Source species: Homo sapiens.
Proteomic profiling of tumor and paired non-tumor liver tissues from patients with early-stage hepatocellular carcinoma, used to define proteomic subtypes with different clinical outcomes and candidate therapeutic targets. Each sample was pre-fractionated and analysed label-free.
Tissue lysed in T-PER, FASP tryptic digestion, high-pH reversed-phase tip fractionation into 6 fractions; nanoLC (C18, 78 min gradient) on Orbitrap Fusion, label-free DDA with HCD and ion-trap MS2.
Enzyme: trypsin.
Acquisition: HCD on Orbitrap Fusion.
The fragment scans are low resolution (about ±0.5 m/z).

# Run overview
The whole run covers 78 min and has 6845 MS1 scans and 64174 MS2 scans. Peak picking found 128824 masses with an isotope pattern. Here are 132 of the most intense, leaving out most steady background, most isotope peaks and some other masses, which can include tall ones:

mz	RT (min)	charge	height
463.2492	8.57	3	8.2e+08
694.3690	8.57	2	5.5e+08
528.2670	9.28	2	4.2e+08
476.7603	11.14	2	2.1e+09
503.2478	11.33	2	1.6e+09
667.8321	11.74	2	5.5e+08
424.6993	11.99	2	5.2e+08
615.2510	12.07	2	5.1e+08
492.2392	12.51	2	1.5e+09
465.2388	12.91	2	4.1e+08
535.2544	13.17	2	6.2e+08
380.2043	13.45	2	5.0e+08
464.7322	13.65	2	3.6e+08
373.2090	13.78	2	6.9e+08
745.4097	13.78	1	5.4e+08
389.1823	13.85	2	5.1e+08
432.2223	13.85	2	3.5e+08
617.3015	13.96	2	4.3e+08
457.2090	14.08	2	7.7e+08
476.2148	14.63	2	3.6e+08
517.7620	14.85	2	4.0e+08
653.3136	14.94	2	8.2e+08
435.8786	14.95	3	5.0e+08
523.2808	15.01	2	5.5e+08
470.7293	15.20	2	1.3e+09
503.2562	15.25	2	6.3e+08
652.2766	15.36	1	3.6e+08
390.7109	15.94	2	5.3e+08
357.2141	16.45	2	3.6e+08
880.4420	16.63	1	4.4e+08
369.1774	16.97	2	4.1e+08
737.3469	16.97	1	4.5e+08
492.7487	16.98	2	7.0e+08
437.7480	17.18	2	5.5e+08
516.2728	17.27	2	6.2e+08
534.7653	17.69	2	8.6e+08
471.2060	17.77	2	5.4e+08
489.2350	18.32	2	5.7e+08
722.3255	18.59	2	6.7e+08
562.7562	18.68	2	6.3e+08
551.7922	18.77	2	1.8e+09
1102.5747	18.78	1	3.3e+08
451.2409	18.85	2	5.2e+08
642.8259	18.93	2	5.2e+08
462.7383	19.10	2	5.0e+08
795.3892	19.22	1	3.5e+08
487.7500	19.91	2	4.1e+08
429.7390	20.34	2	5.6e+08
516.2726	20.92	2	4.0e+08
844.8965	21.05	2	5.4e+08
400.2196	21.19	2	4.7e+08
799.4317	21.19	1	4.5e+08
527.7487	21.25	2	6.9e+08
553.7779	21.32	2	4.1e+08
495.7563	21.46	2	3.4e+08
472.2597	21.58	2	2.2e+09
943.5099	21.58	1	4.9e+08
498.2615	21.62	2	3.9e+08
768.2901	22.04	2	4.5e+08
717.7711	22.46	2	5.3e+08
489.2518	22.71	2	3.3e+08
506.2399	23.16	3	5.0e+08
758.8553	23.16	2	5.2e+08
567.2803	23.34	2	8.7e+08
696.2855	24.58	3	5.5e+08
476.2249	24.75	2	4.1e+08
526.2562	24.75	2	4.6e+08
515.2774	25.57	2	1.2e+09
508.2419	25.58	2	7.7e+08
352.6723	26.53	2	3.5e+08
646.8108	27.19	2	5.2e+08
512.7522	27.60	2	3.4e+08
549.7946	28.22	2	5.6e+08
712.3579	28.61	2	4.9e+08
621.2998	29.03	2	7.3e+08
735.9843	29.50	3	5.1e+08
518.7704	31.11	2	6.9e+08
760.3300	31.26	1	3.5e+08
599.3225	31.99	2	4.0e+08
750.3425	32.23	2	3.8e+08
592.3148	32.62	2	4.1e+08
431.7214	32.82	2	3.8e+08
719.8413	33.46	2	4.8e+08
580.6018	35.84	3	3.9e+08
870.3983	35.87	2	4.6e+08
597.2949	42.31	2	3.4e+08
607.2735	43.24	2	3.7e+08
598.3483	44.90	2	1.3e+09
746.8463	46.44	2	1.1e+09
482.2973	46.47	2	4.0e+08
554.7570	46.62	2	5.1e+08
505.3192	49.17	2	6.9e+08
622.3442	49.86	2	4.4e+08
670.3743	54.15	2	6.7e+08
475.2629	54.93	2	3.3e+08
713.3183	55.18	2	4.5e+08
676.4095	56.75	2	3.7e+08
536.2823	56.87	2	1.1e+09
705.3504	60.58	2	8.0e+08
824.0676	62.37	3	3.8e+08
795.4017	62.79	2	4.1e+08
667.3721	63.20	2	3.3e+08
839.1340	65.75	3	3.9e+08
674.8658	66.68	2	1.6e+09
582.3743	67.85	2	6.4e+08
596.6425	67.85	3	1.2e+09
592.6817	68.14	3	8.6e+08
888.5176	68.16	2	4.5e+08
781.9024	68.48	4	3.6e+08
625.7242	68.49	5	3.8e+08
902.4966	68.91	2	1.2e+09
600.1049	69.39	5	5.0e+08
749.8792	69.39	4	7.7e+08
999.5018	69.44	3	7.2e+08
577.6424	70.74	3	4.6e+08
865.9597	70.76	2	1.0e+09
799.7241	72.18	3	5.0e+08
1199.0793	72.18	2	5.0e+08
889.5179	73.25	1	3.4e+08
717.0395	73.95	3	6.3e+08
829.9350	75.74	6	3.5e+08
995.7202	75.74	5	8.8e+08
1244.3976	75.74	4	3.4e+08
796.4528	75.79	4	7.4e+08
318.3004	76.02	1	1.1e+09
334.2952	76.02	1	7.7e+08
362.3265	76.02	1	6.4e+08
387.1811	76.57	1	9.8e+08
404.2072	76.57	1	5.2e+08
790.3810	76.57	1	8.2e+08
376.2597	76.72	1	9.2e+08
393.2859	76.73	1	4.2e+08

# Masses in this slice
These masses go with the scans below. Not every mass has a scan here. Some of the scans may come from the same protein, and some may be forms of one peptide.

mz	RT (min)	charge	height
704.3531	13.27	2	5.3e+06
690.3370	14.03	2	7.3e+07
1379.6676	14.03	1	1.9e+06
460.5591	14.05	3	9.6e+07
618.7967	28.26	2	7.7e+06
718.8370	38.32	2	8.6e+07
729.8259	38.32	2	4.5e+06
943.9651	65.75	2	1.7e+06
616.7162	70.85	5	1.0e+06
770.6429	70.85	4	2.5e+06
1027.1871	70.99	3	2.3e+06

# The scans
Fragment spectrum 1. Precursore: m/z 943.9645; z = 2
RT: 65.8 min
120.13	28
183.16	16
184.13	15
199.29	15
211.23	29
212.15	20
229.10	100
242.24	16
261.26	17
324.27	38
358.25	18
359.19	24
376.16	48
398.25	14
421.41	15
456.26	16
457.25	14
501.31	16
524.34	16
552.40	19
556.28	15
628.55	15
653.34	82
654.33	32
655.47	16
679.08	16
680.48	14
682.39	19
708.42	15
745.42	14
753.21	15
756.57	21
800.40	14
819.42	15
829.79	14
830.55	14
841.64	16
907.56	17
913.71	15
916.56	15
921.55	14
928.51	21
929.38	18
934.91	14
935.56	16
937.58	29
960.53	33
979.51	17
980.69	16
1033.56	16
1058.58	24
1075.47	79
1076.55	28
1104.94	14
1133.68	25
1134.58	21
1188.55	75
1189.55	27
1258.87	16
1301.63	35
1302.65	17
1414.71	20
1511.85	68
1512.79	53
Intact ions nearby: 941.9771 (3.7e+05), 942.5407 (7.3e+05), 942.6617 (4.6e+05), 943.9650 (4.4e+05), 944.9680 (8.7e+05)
Peak annotations: imm F (120.13), b2-18 (211.23), b2 (229.10), y2 (261.26), b3-18 (358.25), b3-17 (359.19), b3 (376.16), y3 (398.25), b4-17 (456.26), y5 (556.28), y6 (653.34), y6+i (654.33), b6-17 (682.39), y13(2+) (756.57), y7 (800.40), prec-18(2+) (934.91), y8 (960.53), y9 (1075.47), y9+i (1076.55), y10 (1188.55), y10+i (1189.55), y11 (1301.63), y11+i (1302.65), y12 (1414.71), y13 (1511.85), y13+i (1512.79)
Peptide candidates: {"NNFPLLIDC[Carbamidomethyl]FPGTHNK": 0.99}
Source protein: Cytochrome P450 2C8 (CYP2C8, P10632)

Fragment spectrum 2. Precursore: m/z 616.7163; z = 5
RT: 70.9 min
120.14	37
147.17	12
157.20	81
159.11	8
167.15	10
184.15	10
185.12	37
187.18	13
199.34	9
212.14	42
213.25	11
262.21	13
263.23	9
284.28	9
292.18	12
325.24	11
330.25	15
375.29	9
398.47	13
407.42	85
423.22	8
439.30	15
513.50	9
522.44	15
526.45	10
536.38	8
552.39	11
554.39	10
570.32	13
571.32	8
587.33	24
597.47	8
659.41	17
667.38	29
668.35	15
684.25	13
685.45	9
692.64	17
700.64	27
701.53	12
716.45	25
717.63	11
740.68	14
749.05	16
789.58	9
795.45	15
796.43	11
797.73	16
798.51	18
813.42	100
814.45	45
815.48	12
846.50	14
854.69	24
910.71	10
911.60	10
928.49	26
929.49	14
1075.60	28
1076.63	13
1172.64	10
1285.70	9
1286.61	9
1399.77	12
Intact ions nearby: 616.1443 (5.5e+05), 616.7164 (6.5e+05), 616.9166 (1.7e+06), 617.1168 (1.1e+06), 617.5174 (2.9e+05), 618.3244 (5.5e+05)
Peak annotations: imm F (120.14), y1 (147.17), a2 (157.20), b2-18 (167.15), b2 (185.12), y2 (262.21), y5(2+) (330.25), y3 (375.29), y7(2+) (407.42), y4 (522.44), b11(2+) (597.47), y5 (659.41), y12(2+) (700.64), y6 (716.45), y6+i (717.63), y7-18 (795.45), y7 (813.42), y7+i (814.45), y8 (928.49), y8+i (929.49), y9 (1075.60), y11-17 (1285.70), y11-17+i (1286.61), y12 (1399.77)
Peptide candidates: {"ALLTSVLHDDKEFPNPNIFDPGHFLDK": 0.99}
Source protein: Cytochrome P450 2C8 (CYP2C8, P10632)

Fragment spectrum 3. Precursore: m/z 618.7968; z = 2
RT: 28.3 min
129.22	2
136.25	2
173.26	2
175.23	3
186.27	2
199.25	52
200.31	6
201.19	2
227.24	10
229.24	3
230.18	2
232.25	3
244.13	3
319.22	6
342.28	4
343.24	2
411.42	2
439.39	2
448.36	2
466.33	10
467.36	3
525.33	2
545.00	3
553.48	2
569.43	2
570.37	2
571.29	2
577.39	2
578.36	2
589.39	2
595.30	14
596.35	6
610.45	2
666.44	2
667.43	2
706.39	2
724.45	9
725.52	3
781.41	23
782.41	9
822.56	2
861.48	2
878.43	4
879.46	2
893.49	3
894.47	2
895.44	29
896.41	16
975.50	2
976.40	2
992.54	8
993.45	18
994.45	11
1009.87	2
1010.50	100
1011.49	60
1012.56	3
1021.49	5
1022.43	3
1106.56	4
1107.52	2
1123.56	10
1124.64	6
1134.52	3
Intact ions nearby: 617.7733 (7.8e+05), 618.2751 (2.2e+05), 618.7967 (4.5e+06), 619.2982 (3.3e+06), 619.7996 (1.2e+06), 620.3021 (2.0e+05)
Peak annotations: y1 (175.23), a2 (199.25), b2 (227.24), y2 (232.25), y3 (319.22), b3 (342.28), y4 (466.33), y4+i (467.36), y5-18 (577.39), y5-17 (578.36), y5 (595.30), y5+i (596.35), y6-18 (706.39), y6 (724.45), y6+i (725.52), y7 (781.41), y7+i (782.41), y8-17 (878.43), y8-17+i (879.46), y8 (895.44), y8+i (896.41), y9-18 (992.54), y9-17 (993.45), y9-17+i (994.45), y9 (1010.50), y9+i (1011.49), y10-17 (1106.56), y10-17+i (1107.52), y10 (1123.56), y10+i (1124.64)
Peptide candidates: {"LIDNGEEFSGR": 0.99}
Source protein: Cytochrome P450 2C8 (CYP2C8, P10632)

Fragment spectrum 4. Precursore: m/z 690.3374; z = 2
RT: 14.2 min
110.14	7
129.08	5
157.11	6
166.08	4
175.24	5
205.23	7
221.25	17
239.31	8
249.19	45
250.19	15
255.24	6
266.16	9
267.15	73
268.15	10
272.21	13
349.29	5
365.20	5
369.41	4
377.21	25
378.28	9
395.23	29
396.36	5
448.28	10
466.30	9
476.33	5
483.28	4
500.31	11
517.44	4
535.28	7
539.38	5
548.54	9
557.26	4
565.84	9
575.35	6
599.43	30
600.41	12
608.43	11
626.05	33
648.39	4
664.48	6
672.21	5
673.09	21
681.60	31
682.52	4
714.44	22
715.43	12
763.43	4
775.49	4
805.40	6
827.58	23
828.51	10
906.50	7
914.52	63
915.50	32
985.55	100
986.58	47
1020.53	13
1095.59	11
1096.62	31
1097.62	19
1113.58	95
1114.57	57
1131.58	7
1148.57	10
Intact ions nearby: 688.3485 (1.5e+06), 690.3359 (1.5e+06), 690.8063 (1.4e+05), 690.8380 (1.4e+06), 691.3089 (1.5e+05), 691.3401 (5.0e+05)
Peak annotations: imm H (110.14), y1-18 (157.11), y1 (175.24), a2 (239.31), b2-18 (249.19), y2-17 (255.24), b2 (267.15), y2 (272.21), b3-18 (377.21), b3 (395.23), b3+i (396.36), b4-18 (448.28), b4 (466.30), y4-17 (483.28), y4 (500.31), b5-18 (535.28), y10-18(2+) (548.54), y10(2+) (557.26), y5 (599.43), y5+i (600.41), y11(2+) (626.05), b6-18 (648.39), prec-18(2+) (681.60), y6 (714.44), y6+i (715.43), b7-18 (763.43), y7 (827.58), y7+i (828.51), y8 (914.52), y8+i (915.50), y9 (985.55), y9+i (986.58), y10-18 (1095.59), y10-17 (1096.62), y10-17+i (1097.62), y10 (1113.58), y10+i (1114.57)
Peptide candidates: {"EHQASLDVNNPR": 0.99}
Source protein: Cytochrome P450 2C8 (CYP2C8, P10632)

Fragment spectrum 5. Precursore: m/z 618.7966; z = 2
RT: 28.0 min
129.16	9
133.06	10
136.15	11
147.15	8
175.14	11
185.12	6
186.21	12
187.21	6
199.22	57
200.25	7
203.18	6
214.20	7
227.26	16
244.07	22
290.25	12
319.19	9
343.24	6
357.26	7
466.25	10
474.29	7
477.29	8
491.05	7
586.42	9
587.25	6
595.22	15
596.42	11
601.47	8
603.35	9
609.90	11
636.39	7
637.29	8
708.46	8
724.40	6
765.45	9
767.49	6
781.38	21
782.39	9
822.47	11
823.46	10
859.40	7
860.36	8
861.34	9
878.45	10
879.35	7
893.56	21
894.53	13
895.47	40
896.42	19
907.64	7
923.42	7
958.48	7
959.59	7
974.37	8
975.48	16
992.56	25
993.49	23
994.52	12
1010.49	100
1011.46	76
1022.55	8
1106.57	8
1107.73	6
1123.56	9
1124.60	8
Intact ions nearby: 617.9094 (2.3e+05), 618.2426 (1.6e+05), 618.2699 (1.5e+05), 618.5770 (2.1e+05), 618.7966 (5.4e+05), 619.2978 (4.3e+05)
Same precursor as scan 3 and at about the same time. Shared peaks include scan 3's y3, y4, y5, y6, y7, y8, y9 and y10.
Peak annotations: y1 (175.14), a2 (199.22), y2-18 (214.20), b2 (227.26), y3 (319.19), y4 (466.25), y5 (595.22), prec-18(2+) (609.90), y6 (724.40), y7 (781.38), y7+i (782.39), y8 (895.47), y8+i (896.42), y9 (1010.49), y9+i (1011.46), y10-17 (1106.57), y10-17+i (1107.73), y10 (1123.56)
Peptide candidates: {"LIDNGEEFSGR": 0.99}
Source protein: Cytochrome P450 2C8 (CYP2C8, P10632)

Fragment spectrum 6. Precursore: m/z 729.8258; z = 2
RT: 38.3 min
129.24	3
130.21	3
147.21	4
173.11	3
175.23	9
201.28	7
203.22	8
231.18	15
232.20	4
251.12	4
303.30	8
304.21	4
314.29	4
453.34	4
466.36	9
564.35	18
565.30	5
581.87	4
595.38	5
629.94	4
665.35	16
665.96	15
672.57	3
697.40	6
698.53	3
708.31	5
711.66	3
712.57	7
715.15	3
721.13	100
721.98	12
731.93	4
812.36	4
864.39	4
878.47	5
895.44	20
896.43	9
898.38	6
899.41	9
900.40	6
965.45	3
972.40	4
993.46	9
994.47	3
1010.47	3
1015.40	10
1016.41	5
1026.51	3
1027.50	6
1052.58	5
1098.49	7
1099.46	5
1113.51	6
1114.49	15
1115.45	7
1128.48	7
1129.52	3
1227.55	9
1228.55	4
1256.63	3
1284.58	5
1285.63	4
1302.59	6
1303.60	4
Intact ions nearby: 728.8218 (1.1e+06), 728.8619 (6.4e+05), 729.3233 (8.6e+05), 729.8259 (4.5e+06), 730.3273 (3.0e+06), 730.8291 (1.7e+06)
Against scan 3, the neutral mass is about 222.06 Da heavier. Recurring here: that scan's y1, y2, y4, y5 and y8. Moved by the same mass: that scan's b3 to 564.35 (b5 here).
Peak annotations: a2 (173.11), y1 (175.23), b2 (201.28), y2 (232.20), b3 (314.29), y4 (466.36), b5 (564.35), b5+i (565.30), y5 (595.38), y11(2+) (629.94), y12(2+) (665.35), prec-18(2+) (721.13), b8 (864.39), y8-17 (878.47), y8 (895.44), y8+i (896.43), a9 (965.45), b9 (993.46), b9+i (994.47), y9-17 (1015.40), y9-17+i (1016.41), y10-17 (1128.48), y10-17+i (1129.52), b11 (1227.55), b11+i (1228.55), a12 (1256.63), b12 (1284.58), b12+i (1285.63)
Peptide candidates: {"EALIDNGEEFSGR with a sodium ion in place of a proton (+21.982 Da); the site is not settled": 0.90}
Source protein: Cytochrome P450 2C8 (CYP2C8, P10632)

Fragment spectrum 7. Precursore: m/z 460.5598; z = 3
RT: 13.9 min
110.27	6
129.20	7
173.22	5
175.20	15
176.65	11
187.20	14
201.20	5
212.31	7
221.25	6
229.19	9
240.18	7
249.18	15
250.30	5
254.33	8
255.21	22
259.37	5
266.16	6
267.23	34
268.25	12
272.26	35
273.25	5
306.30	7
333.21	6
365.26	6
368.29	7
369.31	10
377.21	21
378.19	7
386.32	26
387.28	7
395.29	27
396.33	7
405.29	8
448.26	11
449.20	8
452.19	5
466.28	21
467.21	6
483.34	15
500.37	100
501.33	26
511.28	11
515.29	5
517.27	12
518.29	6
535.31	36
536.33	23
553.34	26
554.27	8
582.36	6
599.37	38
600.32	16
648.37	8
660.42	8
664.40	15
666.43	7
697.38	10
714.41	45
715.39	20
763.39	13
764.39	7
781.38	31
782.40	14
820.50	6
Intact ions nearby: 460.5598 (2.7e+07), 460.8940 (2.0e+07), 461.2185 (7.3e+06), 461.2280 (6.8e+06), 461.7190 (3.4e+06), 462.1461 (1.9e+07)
Same neutral mass as scan 4, at another charge and at about the same time. Recurring here: that scan's b2, b3, b4, y1, y2, y4, y5 and y6.
Peak annotations: imm H (110.27), y1 (175.20), b2-18 (249.18), y2-18 (254.33), y2-17 (255.21), b2 (267.23), y2 (272.26), y3-18 (368.29), y3-17 (369.31), b3-18 (377.21), y3 (386.32), y3+i (387.28), b3 (395.29), b3+i (396.33), y7-18(2+) (405.29), b4-18 (448.26), b4 (466.28), b4+i (467.21), y4-17 (483.34), y4 (500.37), y4+i (501.33), b5-18 (535.31), b5 (553.34), b5+i (554.27), y5-17 (582.36), y5 (599.37), y5+i (600.32), b6-18 (648.37), b6 (666.43), y6-17 (697.38), y6 (714.41), y6+i (715.39), b7-18 (763.39), b7 (781.38), b7+i (782.40)
Peptide candidates: {"EHQASLDVNNPR": 0.99}
Source protein: Cytochrome P450 2C8 (CYP2C8, P10632)

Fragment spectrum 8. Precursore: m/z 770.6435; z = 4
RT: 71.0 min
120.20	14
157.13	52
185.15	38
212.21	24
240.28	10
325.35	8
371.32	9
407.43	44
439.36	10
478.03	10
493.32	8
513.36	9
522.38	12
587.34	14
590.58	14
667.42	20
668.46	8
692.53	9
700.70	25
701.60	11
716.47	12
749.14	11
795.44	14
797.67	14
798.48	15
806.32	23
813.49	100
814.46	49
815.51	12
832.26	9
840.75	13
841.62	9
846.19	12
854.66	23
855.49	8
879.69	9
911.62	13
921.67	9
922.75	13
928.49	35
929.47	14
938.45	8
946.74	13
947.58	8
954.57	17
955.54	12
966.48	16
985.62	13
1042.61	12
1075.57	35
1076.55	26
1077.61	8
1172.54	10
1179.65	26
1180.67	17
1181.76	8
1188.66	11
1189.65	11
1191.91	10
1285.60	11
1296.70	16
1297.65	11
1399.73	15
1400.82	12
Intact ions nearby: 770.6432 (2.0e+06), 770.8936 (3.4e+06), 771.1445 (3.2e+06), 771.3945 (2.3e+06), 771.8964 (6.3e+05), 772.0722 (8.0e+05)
The same neutral mass as scan 2, at another charge and at about the same time. Shared peaks include scan 2's b2, y4, y6, y7, y7(2+), y8, y9 and y12.
Peak annotations: imm F (120.20), a2 (157.13), b2 (185.15), a4 (371.32), y7(2+) (407.43), y4 (522.38), y6 (716.47), y7-18 (795.44), y7 (813.49), y7+i (814.46), y15(2+) (879.69), y8 (928.49), y8+i (929.47), b17(2+) (946.74), y9 (1075.57), y10 (1188.66), y20(2+) (1191.91), y11-17 (1285.60), y12 (1399.73), y12+i (1400.82)
Peptide candidates: {"ALLTSVLHDDKEFPNPNIFDPGHFLDK": 0.99}
Source protein: Cytochrome P450 2C8 (CYP2C8, P10632)

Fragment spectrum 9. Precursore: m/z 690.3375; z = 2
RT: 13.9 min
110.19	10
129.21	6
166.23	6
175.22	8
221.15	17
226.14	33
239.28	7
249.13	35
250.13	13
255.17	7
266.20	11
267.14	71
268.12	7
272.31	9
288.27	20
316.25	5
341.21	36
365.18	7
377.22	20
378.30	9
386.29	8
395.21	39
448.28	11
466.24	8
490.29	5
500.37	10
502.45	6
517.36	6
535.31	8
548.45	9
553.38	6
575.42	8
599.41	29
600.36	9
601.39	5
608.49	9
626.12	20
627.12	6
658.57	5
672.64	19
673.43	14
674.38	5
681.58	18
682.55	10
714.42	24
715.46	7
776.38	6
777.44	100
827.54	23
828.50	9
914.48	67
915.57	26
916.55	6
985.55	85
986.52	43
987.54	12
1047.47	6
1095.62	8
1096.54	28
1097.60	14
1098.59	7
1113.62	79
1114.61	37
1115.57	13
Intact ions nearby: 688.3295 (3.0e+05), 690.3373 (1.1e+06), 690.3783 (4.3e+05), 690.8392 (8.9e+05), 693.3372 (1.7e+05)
Same precursor as scan 4 and at about the same time. The peaks in common include scan 4's y4, y5, y6, y7, y8, y9, y10 and y11(2+).
Peak annotations: imm H (110.19), y1 (175.22), a2 (239.28), b2-18 (249.13), y2-17 (255.17), b2 (267.14), y2 (272.31), b3-18 (377.22), y3 (386.29), b3 (395.21), b4-18 (448.28), b4 (466.24), y4 (500.37), b5-18 (535.31), y10-18(2+) (548.45), b5 (553.38), y5 (599.41), y5+i (600.36), y11(2+) (626.12), prec-18(2+) (681.58), y6 (714.42), y6+i (715.46), y7 (827.54), y7+i (828.50), y8 (914.48), y8+i (915.57), y9 (985.55), y9+i (986.52), y10-18 (1095.62), y10-17 (1096.54), y10-17+i (1097.60), y10 (1113.62), y10+i (1114.61)
Peptide candidates: {"EHQASLDVNNPR": 0.99}
Source protein: Cytochrome P450 2C8 (CYP2C8, P10632)

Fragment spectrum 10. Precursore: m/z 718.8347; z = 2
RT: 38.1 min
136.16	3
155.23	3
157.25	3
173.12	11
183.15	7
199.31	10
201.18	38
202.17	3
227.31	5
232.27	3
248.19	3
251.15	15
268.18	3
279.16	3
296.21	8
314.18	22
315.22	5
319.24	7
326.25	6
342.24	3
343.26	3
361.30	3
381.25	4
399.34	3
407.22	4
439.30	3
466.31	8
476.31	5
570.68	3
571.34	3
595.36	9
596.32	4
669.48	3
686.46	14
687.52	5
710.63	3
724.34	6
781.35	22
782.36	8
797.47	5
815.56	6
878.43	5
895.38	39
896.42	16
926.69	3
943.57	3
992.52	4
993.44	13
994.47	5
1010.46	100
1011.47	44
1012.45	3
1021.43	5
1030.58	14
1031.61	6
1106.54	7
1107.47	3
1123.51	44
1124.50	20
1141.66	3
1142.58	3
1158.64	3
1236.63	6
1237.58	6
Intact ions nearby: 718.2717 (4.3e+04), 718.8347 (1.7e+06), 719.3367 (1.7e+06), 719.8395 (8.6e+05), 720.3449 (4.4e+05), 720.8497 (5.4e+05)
Relative to scan 6, this peptide measures about 21.98 Da lighter. Shared peaks include that scan's b2, b3, y2, y4, y5 and y8.
Peak annotations: a2 (173.12), b2-18 (183.15), b2 (201.18), y2 (232.27), b3-18 (296.21), b3 (314.18), y3 (319.24), a4 (399.34), y4 (466.31), y5 (595.36), y5+i (596.32), y6 (724.34), y7 (781.35), y7+i (782.36), y8-17 (878.43), y8 (895.38), y8+i (896.42), y9-18 (992.52), y9-17 (993.44), y9-17+i (994.47), y9 (1010.46), y9+i (1011.47), y10-17 (1106.54), y10-17+i (1107.47), y10 (1123.51), y10+i (1124.50), y11 (1236.63), y11+i (1237.58)
Peptide candidates: {"EALIDNGEEFSGR": 0.99}
Source protein: Cytochrome P450 2C8 (CYP2C8, P10632)

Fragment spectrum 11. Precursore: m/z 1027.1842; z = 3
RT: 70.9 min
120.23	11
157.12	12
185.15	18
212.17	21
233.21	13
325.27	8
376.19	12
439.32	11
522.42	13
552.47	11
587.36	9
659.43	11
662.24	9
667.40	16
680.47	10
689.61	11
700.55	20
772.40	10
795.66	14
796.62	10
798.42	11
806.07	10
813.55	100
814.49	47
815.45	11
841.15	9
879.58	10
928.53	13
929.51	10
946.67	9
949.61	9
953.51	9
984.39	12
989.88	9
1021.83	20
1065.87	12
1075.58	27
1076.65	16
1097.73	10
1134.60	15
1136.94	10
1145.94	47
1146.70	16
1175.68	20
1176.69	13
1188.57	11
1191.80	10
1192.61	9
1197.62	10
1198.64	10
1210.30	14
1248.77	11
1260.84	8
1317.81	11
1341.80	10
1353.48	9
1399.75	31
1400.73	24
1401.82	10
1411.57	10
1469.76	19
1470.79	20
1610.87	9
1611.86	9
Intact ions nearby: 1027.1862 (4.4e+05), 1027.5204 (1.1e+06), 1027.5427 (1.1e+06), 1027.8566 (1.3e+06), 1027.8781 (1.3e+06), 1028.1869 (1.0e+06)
Same neutral mass as scan 8, in a different charge state and at about the same time. Shared peaks include scan 8's y4, y7, y8, y9, y10, y12, y15(2+) and y20(2+).
Peak annotations: imm F (120.23), a2 (157.12), b2 (185.15), y4 (522.42), y5 (659.43), b12(2+) (662.24), b7-18 (680.47), y12(2+) (700.55), y14(2+) (806.07), y7 (813.55), y7+i (814.49), b15(2+) (841.15), y15(2+) (879.58), y8 (928.53), b17(2+) (946.67), y18(2+) (1065.87), y9 (1075.58), b11-18 (1175.68), y10 (1188.57), y20(2+) (1191.80), b24(2+) (1353.48), y12 (1399.75), y12+i (1400.73), b13 (1469.76), b13+i (1470.79), y14 (1610.87), y14+i (1611.86)
Peptide candidates: {"ALLTSVLHDDKEFPNPNIFDPGHFLDK": 0.90}
Source protein: Cytochrome P450 2C8 (CYP2C8, P10632)

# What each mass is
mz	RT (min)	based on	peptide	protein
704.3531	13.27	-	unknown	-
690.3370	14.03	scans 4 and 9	EHQASLDVNNPR	CYP2C8
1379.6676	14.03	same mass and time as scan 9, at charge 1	EHQASLDVNNPR	CYP2C8
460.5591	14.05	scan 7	EHQASLDVNNPR	CYP2C8
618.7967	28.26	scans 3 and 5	LIDNGEEFSGR	CYP2C8
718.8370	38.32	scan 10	EALIDNGEEFSGR	CYP2C8
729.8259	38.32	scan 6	EALIDNGEEFSGR and a sodium ion in place of a proton (+21.982 Da), position not fixed by the fragments	CYP2C8
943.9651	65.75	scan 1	NNFPLLIDC[Carbamidomethyl]FPGTHNK	CYP2C8
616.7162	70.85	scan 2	ALLTSVLHDDKEFPNPNIFDPGHFLDK	CYP2C8
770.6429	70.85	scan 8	ALLTSVLHDDKEFPNPNIFDPGHFLDK	CYP2C8
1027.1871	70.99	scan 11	ALLTSVLHDDKEFPNPNIFDPGHFLDK	CYP2C8

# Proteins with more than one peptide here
- Scans 1, 2, 3, 4, 5, 6, 7, 8, 9, 10 and 11: 5 peptides of Cytochrome P450 2C8 (CYP2C8, P10632). These scans cover residues 85-97, 217-232, 250-261 and 389-415 of its 490 residues.